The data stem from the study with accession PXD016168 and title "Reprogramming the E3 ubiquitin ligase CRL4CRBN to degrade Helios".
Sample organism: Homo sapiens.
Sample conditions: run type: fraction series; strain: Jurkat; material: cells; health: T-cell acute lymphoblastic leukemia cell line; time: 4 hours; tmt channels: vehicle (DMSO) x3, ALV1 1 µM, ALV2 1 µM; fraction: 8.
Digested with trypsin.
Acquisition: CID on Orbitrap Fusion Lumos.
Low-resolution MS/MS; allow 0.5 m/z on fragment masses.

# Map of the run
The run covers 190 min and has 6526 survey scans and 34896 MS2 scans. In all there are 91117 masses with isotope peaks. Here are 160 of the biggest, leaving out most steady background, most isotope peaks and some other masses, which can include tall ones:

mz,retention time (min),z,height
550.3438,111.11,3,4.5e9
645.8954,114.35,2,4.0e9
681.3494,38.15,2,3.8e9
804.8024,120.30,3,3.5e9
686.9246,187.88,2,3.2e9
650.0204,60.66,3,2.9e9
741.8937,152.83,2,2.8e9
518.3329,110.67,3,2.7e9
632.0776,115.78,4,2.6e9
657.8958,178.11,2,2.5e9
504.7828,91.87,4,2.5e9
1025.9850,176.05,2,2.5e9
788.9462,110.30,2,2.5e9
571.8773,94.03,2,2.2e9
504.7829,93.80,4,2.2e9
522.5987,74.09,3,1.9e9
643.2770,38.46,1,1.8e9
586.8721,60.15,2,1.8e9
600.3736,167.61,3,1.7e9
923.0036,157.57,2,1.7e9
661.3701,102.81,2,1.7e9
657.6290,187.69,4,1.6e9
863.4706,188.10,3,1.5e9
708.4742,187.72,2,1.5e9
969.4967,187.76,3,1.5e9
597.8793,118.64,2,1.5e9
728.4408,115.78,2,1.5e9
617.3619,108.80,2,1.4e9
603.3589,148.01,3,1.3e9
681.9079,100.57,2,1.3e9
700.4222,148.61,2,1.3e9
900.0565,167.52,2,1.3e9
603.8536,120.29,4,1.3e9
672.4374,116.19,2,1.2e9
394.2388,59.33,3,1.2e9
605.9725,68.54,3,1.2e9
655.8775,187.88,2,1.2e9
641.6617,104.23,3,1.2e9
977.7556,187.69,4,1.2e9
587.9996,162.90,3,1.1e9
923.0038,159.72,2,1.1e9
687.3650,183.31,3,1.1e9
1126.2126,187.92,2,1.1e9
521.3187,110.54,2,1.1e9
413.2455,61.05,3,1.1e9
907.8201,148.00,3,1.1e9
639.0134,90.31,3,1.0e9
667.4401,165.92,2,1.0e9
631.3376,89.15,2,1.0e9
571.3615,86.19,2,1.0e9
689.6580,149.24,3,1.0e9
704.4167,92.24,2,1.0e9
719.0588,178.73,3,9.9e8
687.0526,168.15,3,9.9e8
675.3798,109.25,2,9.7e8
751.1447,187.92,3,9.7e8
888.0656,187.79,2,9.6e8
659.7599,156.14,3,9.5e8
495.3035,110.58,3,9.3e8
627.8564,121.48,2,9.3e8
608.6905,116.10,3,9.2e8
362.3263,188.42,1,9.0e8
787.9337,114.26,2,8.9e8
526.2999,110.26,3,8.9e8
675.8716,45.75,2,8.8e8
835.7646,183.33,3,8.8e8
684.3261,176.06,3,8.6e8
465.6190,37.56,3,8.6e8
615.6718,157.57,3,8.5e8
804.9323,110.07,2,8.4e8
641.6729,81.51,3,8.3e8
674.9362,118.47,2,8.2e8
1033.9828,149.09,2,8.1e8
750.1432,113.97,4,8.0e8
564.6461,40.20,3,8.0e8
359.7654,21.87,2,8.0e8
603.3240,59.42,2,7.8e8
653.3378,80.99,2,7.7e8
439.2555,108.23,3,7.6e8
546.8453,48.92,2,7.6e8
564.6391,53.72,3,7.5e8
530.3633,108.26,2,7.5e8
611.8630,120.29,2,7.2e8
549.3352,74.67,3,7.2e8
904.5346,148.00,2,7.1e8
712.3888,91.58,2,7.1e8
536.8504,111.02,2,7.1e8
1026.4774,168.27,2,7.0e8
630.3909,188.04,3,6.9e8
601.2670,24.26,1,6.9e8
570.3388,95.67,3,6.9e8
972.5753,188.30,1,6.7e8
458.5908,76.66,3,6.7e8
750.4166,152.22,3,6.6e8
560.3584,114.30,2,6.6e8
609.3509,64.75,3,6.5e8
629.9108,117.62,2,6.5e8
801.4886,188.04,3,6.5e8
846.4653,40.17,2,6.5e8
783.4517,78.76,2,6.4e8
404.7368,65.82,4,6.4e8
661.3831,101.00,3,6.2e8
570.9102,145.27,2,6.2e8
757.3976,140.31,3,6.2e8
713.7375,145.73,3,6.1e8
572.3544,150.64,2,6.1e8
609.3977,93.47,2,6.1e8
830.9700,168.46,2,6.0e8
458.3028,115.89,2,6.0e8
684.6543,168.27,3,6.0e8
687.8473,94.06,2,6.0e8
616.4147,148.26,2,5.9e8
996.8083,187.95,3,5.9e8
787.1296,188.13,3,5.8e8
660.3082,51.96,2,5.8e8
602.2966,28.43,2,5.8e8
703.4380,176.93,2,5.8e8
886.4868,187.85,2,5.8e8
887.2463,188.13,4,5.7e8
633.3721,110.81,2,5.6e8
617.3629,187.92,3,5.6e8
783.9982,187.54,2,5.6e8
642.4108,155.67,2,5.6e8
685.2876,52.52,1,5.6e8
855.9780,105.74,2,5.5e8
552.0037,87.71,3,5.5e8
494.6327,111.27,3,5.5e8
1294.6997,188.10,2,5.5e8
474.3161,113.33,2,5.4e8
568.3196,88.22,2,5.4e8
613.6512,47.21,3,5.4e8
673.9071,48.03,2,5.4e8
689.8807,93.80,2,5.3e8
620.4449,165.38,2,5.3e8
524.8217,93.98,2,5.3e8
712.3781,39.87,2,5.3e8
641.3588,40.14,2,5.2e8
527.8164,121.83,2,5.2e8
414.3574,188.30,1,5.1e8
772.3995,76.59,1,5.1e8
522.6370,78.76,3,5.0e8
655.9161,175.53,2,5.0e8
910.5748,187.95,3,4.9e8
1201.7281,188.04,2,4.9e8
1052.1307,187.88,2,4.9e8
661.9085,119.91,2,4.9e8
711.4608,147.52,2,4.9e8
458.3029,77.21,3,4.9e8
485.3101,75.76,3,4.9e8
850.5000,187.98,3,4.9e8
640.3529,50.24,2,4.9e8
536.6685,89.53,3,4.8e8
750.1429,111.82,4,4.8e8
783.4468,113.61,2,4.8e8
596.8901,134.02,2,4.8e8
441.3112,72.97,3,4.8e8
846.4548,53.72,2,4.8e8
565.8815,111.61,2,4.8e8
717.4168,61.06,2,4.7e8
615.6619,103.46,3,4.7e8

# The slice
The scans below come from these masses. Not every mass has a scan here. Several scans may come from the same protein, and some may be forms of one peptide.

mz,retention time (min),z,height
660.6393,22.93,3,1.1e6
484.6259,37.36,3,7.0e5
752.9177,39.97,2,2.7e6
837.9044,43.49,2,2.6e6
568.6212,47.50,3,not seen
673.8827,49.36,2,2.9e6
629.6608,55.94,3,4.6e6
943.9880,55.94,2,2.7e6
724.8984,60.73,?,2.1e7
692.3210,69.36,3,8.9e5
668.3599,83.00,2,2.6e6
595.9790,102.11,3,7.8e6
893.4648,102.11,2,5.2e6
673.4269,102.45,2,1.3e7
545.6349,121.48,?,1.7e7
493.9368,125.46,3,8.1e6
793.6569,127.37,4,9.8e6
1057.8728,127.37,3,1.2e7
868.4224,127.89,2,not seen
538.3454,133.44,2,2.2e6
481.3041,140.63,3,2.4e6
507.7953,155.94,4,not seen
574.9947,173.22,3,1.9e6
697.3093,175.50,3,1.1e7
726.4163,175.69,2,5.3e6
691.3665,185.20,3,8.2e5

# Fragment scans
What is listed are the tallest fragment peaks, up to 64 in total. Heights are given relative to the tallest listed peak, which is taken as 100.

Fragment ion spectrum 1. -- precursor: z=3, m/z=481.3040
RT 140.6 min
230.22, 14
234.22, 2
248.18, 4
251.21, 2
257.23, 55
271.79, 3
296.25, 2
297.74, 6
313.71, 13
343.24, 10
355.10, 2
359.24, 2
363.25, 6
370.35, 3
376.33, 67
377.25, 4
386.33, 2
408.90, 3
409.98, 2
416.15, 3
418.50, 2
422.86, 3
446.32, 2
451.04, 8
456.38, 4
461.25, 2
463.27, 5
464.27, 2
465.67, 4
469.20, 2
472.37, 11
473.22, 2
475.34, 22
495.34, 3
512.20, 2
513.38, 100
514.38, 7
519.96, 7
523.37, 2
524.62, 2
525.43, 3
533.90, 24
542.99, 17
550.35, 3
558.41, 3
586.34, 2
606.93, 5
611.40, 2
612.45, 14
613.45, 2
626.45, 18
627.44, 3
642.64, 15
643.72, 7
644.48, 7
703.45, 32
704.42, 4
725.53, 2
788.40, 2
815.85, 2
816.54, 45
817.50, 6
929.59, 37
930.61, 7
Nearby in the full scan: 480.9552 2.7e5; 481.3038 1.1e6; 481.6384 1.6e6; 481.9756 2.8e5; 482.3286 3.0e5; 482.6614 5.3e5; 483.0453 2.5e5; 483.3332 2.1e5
Matches:
  [TMT6plex]-LLSC[Carbamidomethyl]LLHK[TMT6plex] (99%)
Annotation: 257.23 y2²⁺, 313.71 y3²⁺, 343.24 b1, 370.35 y4²⁺, 376.33 y1, 377.25 y1+i, 408.90 b5²⁺, 456.38 b2, 475.34 precursor-H2O³⁺, 495.34 y2-H2O, 513.38 y2, 514.38 y2+i, 533.90 b7²⁺, 550.35 y7²⁺, 626.45 y3, 627.44 y3+i, 703.45 b4, 704.42 b4+i, 816.54 b5, 817.50 b5+i, 929.59 b6, 930.61 b6+i

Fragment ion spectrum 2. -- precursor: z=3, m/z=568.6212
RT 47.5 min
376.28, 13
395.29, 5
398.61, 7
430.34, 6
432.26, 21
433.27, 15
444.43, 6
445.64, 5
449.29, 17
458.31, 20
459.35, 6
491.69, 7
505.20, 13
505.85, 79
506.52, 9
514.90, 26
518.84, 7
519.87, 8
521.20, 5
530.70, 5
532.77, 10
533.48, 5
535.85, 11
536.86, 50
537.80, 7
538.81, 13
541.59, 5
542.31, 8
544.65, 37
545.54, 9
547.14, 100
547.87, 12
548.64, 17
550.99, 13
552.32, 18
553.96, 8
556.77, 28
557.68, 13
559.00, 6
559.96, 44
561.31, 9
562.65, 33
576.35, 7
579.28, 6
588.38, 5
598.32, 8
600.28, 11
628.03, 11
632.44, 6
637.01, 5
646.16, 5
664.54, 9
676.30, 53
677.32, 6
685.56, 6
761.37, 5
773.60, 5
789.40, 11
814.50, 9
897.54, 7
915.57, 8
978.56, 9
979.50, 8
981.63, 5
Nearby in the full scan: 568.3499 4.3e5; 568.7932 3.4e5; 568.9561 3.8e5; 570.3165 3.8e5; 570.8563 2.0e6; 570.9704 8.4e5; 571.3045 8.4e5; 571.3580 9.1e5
Matches:
  [TMT6plex]-VTPASETLEDPC[Carbamidomethyl]R (99%)
Annotation: 395.29 y6²⁺, 430.34 b2, 432.26 y3, 449.29 b7-H2O²⁺, 458.31 b7²⁺, 505.85 b8-H2O²⁺, 514.90 b8²⁺, 547.14 y4, 553.96 y9²⁺, 562.65 precursor-H2O³⁺, 598.32 b4, 628.03 b10-H2O²⁺, 637.01 b10²⁺, 676.30 y5, 677.32 y5+i, 789.40 y6, 814.50 b6, 897.54 b7-H2O, 915.57 b7

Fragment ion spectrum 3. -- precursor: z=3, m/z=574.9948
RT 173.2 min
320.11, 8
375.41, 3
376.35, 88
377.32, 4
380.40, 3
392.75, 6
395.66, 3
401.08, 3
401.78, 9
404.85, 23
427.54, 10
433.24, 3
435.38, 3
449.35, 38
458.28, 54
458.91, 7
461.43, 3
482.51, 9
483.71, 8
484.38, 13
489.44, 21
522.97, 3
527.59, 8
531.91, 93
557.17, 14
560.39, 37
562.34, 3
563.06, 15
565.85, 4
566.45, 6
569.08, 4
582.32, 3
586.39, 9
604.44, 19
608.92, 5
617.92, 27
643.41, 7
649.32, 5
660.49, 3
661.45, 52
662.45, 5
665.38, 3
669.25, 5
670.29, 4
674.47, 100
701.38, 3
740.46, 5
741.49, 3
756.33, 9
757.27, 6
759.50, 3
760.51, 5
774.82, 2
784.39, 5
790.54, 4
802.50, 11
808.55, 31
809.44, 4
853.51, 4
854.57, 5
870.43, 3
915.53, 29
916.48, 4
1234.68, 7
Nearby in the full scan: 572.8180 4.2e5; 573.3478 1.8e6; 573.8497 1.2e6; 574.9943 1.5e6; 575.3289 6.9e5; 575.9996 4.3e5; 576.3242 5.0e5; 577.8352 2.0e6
Matches:
  [TMT6plex]-DAAVDTLFGDLK[TMT6plex] (99%)
Annotation: 376.35 y1, 377.32 y1+i, 392.75 b6-H2O²⁺, 401.78 b6²⁺, 404.85 y5²⁺, 449.35 b7-H2O²⁺, 458.28 b7²⁺, 461.43 y6²⁺, 489.44 y2, 531.91 b8²⁺, 560.39 b9²⁺, 586.39 b4, 604.44 y3, 608.92 b10-H2O²⁺, 617.92 b10²⁺, 643.41 y4-H2O, 661.45 y4, 662.45 y4+i, 665.38 b11-H2O²⁺, 674.47 b11²⁺, 701.38 b5, 790.54 y5-H2O, 802.50 b6, 808.55 y5, 809.44 y5+i, 915.53 b7, 916.48 b7+i, 1234.68 b10

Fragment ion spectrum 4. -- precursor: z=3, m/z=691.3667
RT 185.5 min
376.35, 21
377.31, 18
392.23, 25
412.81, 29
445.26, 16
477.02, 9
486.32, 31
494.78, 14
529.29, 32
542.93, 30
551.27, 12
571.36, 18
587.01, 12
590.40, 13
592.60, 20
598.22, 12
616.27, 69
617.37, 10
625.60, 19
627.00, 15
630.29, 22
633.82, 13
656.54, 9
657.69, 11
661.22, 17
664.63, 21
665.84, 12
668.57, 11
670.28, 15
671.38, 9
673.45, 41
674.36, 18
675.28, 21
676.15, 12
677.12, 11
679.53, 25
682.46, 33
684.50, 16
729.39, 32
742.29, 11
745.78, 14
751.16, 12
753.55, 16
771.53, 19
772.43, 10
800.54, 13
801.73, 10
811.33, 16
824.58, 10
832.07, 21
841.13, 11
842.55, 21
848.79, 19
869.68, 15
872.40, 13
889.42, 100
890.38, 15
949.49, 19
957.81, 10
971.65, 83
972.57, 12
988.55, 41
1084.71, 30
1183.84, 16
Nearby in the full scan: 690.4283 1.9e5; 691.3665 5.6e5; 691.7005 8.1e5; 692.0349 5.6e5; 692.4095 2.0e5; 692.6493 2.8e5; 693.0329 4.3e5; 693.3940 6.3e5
Matches:
  [TMT6plex]-VLELSAELVC[Carbamidomethyl]LSHGC[Carbamidomethyl]R (99%)
Annotation: 392.23 y3, 445.26 y7²⁺, 494.78 y8²⁺, 529.29 y4, 551.27 y9²⁺, 571.36 b3, 592.60 b9²⁺, 616.27 y5, 617.37 y5+i, 656.54 a4, 684.50 b4, 729.39 y6, 753.55 b5-H2O, 771.53 b5, 772.43 b5+i, 824.58 b6-H2O, 841.13 b13²⁺, 842.55 b6, 869.68 b14²⁺, 872.40 y7-NH3 or y15²⁺, 889.42 y7, 890.38 y7+i, 949.49 b15²⁺, 971.65 b7, 972.57 b7+i, 988.55 y8, 1084.71 b8, 1183.84 b9

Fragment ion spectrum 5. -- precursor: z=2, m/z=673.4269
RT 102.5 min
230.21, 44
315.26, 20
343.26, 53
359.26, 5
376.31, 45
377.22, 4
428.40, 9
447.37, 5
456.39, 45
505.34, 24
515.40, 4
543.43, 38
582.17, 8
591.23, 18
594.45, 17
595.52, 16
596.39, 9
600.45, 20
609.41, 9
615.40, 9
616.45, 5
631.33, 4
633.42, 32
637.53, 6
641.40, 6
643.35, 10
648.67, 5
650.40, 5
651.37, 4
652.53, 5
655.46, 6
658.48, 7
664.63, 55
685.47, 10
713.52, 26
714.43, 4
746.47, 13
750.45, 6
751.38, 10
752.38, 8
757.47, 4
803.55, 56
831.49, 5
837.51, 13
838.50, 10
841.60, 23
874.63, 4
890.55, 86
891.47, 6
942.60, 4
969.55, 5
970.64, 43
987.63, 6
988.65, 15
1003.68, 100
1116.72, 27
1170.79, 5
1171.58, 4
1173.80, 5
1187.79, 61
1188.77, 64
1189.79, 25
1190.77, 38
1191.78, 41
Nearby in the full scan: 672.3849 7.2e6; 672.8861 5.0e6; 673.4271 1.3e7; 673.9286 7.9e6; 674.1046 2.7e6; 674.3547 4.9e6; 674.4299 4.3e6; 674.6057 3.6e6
Matches:
  [TMT6plex]-LLSGLQEK[TMT6plex] (99%)
Annotation: 315.26 a1, 343.26 b1, 359.26 y1-NH3, 376.31 y1, 377.22 y1+i, 428.40 a2, 456.39 b2, 505.34 y2, 515.40 a3, 543.43 b3, 600.45 b4, 615.40 y3-H2O, 633.42 y3, 664.63 precursor-H2O²⁺, 713.52 b5, 714.43 b5+i, 746.47 y4, 803.55 y5, 841.60 b6, 890.55 y6, 891.47 y6+i, 942.60 a7, 970.64 b7, 1003.68 y7

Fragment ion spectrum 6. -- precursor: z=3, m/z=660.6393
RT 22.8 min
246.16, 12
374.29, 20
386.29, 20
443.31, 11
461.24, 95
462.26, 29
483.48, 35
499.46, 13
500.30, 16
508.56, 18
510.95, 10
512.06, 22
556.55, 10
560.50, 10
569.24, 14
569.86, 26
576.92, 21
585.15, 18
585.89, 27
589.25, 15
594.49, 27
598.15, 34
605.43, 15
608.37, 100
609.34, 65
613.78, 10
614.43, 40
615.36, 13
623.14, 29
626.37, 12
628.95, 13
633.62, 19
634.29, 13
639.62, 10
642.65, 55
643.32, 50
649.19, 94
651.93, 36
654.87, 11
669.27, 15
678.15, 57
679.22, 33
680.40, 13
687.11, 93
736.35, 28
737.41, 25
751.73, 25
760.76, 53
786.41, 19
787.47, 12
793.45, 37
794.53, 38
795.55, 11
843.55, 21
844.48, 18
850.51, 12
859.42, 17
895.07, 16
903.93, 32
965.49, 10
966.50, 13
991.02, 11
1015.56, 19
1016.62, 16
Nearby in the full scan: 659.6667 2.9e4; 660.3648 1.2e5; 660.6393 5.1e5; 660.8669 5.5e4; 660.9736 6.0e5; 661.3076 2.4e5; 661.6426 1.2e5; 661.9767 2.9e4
Matches: none found

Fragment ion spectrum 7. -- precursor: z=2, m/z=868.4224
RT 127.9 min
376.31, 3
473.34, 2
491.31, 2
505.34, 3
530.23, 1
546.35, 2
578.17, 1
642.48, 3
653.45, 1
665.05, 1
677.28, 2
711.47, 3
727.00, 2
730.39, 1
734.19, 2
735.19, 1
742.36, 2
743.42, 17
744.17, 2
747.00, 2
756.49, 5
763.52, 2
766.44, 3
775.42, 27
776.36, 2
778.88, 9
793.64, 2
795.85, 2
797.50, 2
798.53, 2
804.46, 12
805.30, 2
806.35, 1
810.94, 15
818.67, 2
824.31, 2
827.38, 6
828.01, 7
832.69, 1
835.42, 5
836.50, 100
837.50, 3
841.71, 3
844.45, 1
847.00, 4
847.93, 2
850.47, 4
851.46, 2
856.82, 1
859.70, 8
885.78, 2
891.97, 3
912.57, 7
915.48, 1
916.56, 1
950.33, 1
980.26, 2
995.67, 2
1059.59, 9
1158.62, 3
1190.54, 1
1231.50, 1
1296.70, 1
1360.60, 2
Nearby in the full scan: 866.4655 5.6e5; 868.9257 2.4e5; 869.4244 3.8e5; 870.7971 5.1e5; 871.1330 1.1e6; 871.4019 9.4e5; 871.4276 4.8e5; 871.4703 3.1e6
Matches: unassigned

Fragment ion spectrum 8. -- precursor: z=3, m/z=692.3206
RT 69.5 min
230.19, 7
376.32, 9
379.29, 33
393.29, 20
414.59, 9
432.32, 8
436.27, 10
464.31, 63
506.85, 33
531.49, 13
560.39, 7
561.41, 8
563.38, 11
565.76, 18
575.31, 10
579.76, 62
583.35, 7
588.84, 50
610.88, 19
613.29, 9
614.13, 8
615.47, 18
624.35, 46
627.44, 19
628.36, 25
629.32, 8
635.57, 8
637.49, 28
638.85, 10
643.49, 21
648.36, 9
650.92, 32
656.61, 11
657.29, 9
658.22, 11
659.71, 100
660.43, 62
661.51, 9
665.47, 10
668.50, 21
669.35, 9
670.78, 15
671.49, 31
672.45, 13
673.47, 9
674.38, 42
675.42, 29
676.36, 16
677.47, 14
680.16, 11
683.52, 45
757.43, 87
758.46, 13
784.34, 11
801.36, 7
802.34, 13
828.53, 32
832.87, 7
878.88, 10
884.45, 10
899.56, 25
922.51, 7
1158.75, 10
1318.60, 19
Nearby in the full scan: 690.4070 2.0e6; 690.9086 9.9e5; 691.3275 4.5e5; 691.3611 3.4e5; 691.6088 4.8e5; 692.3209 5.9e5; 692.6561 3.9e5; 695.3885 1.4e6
Matches:
  [TMT6plex]-TSC[Carbamidomethyl]GS[Phospho]PNYAAPEVISGR (50%)
  [TMT6plex]-TS[Phospho]C[Carbamidomethyl]GSPNYAAPEVISGR (35%)
  [TMT6plex]-T[Phospho]SC[Carbamidomethyl]GSPNYAAPEVISGR (15%)
Too few site-determining ions to place the modification firmly.
Annotation under the best match: 379.29 y7²⁺, 432.32 y4, 531.49 y5, 560.39 b3-H2O, 575.31 b9-H3PO4²⁺, 588.84 y11²⁺ or b8²⁺, 610.88 b10-H3PO4²⁺, 615.47 b9-H2O²⁺, 624.35 b9²⁺, 628.36 y12-H2O²⁺, 637.49 y12²⁺, 643.49 y6-NH3, 650.92 b10-H2O²⁺, 659.71 precursor-H3PO4³⁺, 660.43 y6, 661.51 y6+i, 757.43 y7, 758.46 y7+i, 784.34 b5-H2O, 801.36 b6-H3PO4, 802.34 b5, 828.53 y8, 878.88 b14²⁺, 899.56 y9, 922.51 b15²⁺, 1318.60 b10

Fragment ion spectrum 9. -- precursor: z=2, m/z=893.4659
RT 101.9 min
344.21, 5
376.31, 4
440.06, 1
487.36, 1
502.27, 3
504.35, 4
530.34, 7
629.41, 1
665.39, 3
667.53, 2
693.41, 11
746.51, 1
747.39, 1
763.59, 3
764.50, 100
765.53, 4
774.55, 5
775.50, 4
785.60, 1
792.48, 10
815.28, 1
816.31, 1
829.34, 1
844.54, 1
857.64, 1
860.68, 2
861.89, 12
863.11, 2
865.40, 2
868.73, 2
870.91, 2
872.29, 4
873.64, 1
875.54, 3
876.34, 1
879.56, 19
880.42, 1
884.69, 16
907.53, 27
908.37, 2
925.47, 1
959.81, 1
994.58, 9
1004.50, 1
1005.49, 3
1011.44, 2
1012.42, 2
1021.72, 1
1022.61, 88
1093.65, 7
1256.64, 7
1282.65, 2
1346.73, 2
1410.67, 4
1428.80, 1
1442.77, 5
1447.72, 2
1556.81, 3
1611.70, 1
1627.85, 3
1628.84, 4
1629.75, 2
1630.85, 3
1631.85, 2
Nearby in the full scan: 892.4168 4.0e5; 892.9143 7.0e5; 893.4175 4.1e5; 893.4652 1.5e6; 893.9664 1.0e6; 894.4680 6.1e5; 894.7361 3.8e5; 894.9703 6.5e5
Matches:
  [TMT6plex]-NWYVDDPYQK[TMT6plex] (99%)
Annotation: 344.21 b1, 376.31 y1, 502.27 a2, 504.35 y2, 530.34 b2, 665.39 a3, 693.41 b3, 764.50 y4, 765.53 y4+i, 774.55 b4-H2O, 792.48 b4, 879.56 y5, 880.42 y5+i, 884.69 precursor-H2O²⁺, 907.53 b5, 908.37 b5+i, 994.58 y6, 1005.49 b6-NH3, 1022.61 b6, 1093.65 y7, 1256.64 y8, 1282.65 b8, 1410.67 b9, 1442.77 y9

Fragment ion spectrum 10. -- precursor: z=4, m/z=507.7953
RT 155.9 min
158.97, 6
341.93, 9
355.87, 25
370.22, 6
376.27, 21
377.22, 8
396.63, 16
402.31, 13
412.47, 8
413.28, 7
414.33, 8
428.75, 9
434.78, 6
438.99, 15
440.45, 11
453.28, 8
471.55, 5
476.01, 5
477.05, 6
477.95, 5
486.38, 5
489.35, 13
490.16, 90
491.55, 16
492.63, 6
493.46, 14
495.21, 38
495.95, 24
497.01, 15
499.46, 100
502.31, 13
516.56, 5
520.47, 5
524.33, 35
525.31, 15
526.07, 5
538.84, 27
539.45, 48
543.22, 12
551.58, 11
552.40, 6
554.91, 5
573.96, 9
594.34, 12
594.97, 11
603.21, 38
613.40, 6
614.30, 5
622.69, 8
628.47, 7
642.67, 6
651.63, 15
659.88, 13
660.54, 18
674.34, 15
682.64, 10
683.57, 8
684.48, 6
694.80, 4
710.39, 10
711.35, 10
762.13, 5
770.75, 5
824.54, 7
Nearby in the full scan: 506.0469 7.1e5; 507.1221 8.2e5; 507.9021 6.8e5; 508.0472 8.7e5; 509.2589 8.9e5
Matches:
  [TMT6plex]-FFWNQSLHLHLK[TMT6plex] (99%)
Annotation: 158.97 Imm-W, 376.27 y1, 438.99 y5²⁺, 440.45 y9³⁺, 489.35 y2, 495.21 y6²⁺, 520.47 b6²⁺, 524.33 b2, 525.31 b2+i, 538.84 y7²⁺, 551.58 y11³⁺ or b11³⁺, 603.21 y8²⁺, 659.88 y9²⁺, 710.39 b3, 824.54 b4

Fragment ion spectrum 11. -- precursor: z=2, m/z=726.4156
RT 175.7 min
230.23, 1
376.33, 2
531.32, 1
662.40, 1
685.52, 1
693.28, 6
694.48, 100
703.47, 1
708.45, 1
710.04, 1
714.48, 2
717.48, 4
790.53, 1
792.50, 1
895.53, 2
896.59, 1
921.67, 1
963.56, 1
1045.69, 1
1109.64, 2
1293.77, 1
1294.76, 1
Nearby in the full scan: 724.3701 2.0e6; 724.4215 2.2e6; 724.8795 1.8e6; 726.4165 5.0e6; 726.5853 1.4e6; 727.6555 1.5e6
Matches:
  [TMT6plex]-LGGFVM[Oxidation]NILSR (60%)
Annotation: 703.47 b5, 717.48 precursor-H2O²⁺

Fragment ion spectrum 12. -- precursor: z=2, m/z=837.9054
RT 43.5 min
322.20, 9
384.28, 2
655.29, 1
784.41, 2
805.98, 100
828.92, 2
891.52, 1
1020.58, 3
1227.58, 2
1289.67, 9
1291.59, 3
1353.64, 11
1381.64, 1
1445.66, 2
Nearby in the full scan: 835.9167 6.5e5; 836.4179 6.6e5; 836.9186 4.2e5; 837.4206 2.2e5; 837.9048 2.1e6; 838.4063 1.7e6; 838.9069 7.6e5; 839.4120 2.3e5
Matches:
  [TMT6plex]-PGPPPSEEAM[Oxidation]DFR (90%)
Annotation: 322.20 y2, 384.28 b2, 655.29 y5, 784.41 y6, 828.92 precursor-H2O²⁺, 891.52 b7, 1020.58 b8, 1291.59 y11, 1353.64 b11

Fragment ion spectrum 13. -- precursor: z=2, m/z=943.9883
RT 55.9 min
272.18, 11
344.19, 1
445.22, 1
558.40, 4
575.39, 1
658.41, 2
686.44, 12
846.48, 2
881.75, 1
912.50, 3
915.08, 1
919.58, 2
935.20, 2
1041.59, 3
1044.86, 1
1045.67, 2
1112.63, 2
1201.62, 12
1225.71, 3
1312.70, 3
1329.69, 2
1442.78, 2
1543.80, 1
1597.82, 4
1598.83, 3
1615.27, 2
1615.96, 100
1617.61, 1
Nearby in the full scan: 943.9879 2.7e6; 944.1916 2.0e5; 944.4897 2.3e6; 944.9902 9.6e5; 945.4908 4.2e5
Matches:
  [TMT6plex]-NTLQPEEALSTSDPR (99%)
Annotation: 272.18 y2, 558.40 b3, 575.39 y5, 686.44 b4, 912.50 b6, 1041.59 b7, 1112.63 b8, 1201.62 y11, 1225.71 b9, 1312.70 b10, 1329.69 y12, 1597.82 b13-H2O, 1615.96 b13

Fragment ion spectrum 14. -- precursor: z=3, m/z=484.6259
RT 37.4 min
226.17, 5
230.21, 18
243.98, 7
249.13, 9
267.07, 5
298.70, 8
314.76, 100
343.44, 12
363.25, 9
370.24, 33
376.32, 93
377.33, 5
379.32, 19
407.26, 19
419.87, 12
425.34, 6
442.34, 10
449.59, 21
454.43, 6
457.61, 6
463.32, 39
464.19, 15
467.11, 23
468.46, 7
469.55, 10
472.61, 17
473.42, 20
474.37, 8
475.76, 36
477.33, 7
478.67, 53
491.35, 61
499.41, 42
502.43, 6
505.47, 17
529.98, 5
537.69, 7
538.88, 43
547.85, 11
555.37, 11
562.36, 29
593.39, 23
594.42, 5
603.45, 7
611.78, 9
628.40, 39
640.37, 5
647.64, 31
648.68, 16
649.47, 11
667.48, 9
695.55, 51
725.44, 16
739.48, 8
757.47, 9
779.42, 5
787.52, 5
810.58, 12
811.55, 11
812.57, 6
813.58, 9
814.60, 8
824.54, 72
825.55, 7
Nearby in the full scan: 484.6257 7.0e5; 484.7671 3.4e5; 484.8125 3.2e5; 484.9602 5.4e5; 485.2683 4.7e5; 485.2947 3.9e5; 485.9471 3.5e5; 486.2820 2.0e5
Matches:
  [TMT6plex]-IVGPVEHDK[TMT6plex] (99%)
Annotation: 298.70 b4²⁺, 314.76 y3²⁺, 343.44 b1, 376.32 y1, 377.33 y1+i, 379.32 y4²⁺, 442.34 b2, 477.33 y6²⁺, 478.67 precursor-H2O³⁺, 491.35 y2, 499.41 b3, 529.98 b8-H2O²⁺, 538.88 b8²⁺, 555.37 y8²⁺, 628.40 y3, 695.55 b5, 739.48 y4-H2O, 757.47 y4, 824.54 b6, 825.55 b6+i

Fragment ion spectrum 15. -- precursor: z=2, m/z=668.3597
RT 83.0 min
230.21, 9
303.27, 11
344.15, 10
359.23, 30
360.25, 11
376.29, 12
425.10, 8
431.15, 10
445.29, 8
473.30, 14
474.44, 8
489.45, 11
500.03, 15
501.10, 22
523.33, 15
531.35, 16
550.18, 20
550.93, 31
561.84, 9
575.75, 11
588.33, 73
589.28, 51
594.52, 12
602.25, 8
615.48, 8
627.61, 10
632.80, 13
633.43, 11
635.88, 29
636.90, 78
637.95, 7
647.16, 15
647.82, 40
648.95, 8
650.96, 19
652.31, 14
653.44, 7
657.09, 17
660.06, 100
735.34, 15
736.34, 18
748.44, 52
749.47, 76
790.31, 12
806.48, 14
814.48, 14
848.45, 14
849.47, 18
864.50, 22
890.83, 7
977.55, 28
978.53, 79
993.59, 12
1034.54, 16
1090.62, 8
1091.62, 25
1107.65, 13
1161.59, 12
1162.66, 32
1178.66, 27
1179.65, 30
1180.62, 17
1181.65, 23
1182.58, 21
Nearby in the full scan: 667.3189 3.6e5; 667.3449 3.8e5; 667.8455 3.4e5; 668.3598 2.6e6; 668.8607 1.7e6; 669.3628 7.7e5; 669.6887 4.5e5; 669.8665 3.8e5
Matches:
  [TMT6plex]-NEDFIEIAR (99%)
Annotation: 344.15 b1, 359.23 y3, 360.25 y3+i, 445.29 a2, 473.30 b2, 588.33 b3, 735.34 b4, 748.44 y6, 848.45 b5, 977.55 b6, 1090.62 b7, 1161.59 b8

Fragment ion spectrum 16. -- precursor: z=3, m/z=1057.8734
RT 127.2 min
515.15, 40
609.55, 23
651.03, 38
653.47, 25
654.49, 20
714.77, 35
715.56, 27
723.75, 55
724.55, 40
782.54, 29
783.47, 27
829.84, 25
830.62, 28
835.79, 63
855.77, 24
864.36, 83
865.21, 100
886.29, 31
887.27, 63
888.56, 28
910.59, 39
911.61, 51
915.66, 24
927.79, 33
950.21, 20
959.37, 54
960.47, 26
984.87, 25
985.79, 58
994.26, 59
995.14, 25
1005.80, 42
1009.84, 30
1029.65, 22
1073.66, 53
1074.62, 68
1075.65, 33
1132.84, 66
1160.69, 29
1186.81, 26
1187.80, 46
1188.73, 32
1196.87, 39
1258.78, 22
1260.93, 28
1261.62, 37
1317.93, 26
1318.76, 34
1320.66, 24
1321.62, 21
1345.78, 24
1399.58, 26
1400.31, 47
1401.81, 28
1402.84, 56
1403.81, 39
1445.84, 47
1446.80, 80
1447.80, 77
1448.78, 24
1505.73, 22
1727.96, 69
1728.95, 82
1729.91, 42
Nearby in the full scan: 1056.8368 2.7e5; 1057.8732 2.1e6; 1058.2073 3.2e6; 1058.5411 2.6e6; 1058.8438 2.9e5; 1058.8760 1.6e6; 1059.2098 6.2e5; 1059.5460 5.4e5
Matches:
  [TMT6plex]-YHGDSVASLGTQPDLGSALYQENYK[TMT6plex] (99%)
Annotation: 653.47 y3, 723.75 b12²⁺, 782.54 y4, 829.84 b14²⁺, 864.36 y13²⁺, 886.29 b15²⁺, 888.56 b6, 910.59 y5, 959.37 b7, 960.47 b7+i, 984.87 b18-H2O²⁺, 1073.66 y6, 1186.81 y7, 1401.81 y10, 1445.84 b12

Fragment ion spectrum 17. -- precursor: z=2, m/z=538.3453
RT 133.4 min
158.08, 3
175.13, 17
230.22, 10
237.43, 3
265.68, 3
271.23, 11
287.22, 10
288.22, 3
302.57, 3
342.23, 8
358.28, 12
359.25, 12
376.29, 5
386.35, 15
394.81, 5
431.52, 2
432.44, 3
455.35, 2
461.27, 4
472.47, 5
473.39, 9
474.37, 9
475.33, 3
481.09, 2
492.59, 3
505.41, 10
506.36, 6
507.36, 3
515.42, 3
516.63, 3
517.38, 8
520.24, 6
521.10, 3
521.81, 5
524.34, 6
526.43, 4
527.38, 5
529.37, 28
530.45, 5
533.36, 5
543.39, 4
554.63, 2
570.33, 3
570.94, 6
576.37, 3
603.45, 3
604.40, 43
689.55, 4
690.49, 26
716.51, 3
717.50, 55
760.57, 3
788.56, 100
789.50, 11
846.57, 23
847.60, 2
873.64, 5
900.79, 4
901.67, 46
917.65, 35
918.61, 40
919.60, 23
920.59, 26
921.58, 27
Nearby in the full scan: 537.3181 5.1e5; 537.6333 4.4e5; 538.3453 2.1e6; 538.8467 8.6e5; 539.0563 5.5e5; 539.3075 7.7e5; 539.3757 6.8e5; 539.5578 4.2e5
Matches:
  [TMT6plex]-GVFALALR (99%)
Annotation: 158.08 y1-NH3, 175.13 y1, 271.23 y2-NH3, 287.22 b1, 288.22 y2, 342.23 y3-NH3, 358.28 a2, 359.25 y3, 386.35 b2, 455.35 y4-NH3, 472.47 y4, 505.41 a3, 515.42 b3-H2O, 526.43 y5-NH3, 529.37 precursor-H2O²⁺, 533.36 b3, 543.39 y5, 576.37 a4, 604.40 b4, 690.49 y6, 717.50 b5, 760.57 a6, 788.56 b6, 789.50 y7, 873.64 a7, 901.67 b7

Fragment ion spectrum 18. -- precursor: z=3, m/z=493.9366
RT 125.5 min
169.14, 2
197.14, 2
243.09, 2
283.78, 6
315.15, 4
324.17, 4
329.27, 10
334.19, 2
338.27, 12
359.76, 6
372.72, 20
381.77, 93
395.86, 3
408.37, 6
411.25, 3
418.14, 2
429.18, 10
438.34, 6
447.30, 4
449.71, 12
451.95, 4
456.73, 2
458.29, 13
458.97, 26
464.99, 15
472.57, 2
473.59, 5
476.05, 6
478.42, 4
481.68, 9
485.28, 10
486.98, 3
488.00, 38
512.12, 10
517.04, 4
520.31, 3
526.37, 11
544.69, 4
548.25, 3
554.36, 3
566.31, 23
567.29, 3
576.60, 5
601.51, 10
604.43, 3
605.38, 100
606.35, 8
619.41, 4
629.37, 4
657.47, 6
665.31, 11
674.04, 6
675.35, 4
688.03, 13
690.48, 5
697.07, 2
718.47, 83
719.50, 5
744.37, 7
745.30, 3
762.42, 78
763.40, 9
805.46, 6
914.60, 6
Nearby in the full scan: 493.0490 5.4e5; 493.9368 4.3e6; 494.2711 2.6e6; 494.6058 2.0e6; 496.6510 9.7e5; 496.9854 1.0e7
Matches:
  [TMT6plex]-VEFLPVHWHS (99%)
Annotation: 243.09 y2, 329.27 b1, 372.72 y6-H2O²⁺, 381.77 y6²⁺, 408.37 b5²⁺, 411.25 y3-H2O, 429.18 y3, 438.34 y7²⁺, 458.29 b2, 458.97 b9³⁺, 488.00 precursor-H2O³⁺, 512.12 y8²⁺, 526.37 b7²⁺, 548.25 y4-H2O, 566.31 y4, 605.38 b3, 606.35 b3+i, 619.41 b8²⁺, 665.31 y5, 688.03 b9²⁺, 690.48 a4, 718.47 b4, 719.50 b4+i, 744.37 y6-H2O, 745.30 y6-H2O+i, 762.42 y6, 763.40 y6+i, 914.60 b6

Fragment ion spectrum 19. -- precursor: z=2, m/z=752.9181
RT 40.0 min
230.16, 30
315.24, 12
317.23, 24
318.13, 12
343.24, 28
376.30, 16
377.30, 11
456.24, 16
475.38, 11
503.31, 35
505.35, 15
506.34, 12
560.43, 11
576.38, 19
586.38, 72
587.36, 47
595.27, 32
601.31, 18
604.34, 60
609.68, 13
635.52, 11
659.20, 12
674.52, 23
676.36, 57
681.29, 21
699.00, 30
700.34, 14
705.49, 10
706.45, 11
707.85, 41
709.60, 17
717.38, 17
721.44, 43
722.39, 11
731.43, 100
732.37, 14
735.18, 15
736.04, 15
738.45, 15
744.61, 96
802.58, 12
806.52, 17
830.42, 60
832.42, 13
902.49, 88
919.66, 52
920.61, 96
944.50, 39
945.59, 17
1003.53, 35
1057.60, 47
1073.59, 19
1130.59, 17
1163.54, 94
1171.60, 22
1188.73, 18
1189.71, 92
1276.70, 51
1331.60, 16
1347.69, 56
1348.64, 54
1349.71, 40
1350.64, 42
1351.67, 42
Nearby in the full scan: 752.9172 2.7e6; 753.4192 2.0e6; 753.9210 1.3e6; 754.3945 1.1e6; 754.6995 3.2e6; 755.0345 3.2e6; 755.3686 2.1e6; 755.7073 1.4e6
Matches:
  [TMT6plex]-SPGDLTAEEK[TMT6plex] (95%)
Annotation: 317.23 b1, 376.30 y1, 505.35 y2, 586.38 b4, 595.27 y9²⁺, 681.29 b5-H2O, 705.49 y4, 806.52 y5, 919.66 y6, 1073.59 y8-H2O, 1171.60 y9-NH3, 1188.73 y9

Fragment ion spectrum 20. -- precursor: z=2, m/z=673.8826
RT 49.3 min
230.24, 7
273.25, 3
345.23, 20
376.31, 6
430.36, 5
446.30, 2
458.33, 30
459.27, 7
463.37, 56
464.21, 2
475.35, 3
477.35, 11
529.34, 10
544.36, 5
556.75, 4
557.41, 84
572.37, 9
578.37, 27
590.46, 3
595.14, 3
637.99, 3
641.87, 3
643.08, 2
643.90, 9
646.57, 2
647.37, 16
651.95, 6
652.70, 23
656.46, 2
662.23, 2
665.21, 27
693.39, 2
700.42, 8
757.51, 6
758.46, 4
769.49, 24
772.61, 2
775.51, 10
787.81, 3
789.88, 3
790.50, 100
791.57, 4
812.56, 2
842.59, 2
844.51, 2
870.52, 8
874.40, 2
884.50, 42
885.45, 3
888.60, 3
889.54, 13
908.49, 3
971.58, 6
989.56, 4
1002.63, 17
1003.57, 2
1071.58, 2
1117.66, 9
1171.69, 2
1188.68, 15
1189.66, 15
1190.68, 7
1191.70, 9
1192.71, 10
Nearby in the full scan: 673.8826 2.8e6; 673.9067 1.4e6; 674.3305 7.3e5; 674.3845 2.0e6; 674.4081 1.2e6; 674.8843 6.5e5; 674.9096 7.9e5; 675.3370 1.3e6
Matches:
  [TMT6plex]-DLVPDN[Deamidated]SK[TMT6plex] (99%)
Annotation: 345.23 b1, 376.31 y1, 430.36 a2, 446.30 y2-NH3, 458.33 b2, 459.27 b2+i, 463.37 y2, 464.21 y2+i, 529.34 a3, 557.41 b3, 578.37 y3, 665.21 precursor-H2O²⁺, 693.39 y4, 769.49 b5, 790.50 y5, 791.57 y5+i, 884.50 b6, 885.45 b6+i, 889.54 y6, 971.58 b7, 1002.63 y7, 1003.57 y7+i

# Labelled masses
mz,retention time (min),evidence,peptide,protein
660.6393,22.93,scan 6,unlabelled,-
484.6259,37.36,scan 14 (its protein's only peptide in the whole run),[TMT6plex]-IVGPVEHDK[TMT6plex],TADA2A (rests on one peptide)
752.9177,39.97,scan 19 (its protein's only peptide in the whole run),[TMT6plex]-SPGDLTAEEK[TMT6plex],RECQL4 (rests on one peptide)
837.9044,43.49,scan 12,[TMT6plex]-PGPPPSEEAM[Oxidation]DFR,SYMPK
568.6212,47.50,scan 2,[TMT6plex]-VTPASETLEDPC[Carbamidomethyl]R,TACC3
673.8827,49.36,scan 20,[TMT6plex]-DLVPDN[Deamidated]SK[TMT6plex],RTRAF
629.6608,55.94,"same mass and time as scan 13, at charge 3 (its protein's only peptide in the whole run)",[TMT6plex]-NTLQPEEALSTSDPR,CARD11 (rests on one peptide)
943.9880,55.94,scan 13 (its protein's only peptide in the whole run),[TMT6plex]-NTLQPEEALSTSDPR,CARD11 (rests on one peptide)
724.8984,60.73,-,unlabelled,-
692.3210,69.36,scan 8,[TMT6plex]-TSC[Carbamidomethyl]GS[Phospho]PNYAAPEVISGR (site uncertain),PRKAA1 (or a close relative)
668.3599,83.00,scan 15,[TMT6plex]-NEDFIEIAR,SYNJ1
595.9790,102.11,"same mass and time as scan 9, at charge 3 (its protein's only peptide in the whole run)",[TMT6plex]-NWYVDDPYQK[TMT6plex],MRPL35 (rests on one peptide)
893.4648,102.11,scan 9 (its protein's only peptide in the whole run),[TMT6plex]-NWYVDDPYQK[TMT6plex],MRPL35 (rests on one peptide)
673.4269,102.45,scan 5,[TMT6plex]-LLSGLQEK[TMT6plex],SYMPK
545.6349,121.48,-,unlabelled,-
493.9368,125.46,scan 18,[TMT6plex]-VEFLPVHWHS,SEC23IP
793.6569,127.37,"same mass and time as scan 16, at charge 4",[TMT6plex]-YHGDSVASLGTQPDLGSALYQENYK[TMT6plex],MCCC2
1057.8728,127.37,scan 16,[TMT6plex]-YHGDSVASLGTQPDLGSALYQENYK[TMT6plex],MCCC2
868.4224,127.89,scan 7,unlabelled,-
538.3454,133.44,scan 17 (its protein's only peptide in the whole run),[TMT6plex]-GVFALALR,PLEKHA8P1 (or a close relative) (rests on one peptide)
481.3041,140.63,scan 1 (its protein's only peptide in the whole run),[TMT6plex]-LLSC[Carbamidomethyl]LLHK[TMT6plex],ZFYVE26 (rests on one peptide)
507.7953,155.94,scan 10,[TMT6plex]-FFWNQSLHLHLK[TMT6plex],SYNJ1
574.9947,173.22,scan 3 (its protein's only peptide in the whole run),[TMT6plex]-DAAVDTLFGDLK[TMT6plex],NARF (rests on one peptide)
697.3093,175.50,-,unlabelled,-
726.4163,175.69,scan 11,[TMT6plex]-LGGFVM[Oxidation]NILSR (uncertain),"SYMPK, if the peptide is right"
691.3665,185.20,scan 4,[TMT6plex]-VLELSAELVC[Carbamidomethyl]LSHGC[Carbamidomethyl]R,ACSL3

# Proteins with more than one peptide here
- Scans 5 and 12: 2 peptides of Symplekin (SYMPK, Q92797). These scans cover residues 649-656 and 1180-1192 of its 1274 residues. Scan 11 may belong here too.
- Scans 10 and 15: 2 peptides of Synaptojanin-1 (SYNJ1, O43426). These scans cover residues 158-169 and 701-709 of its 1573 residues.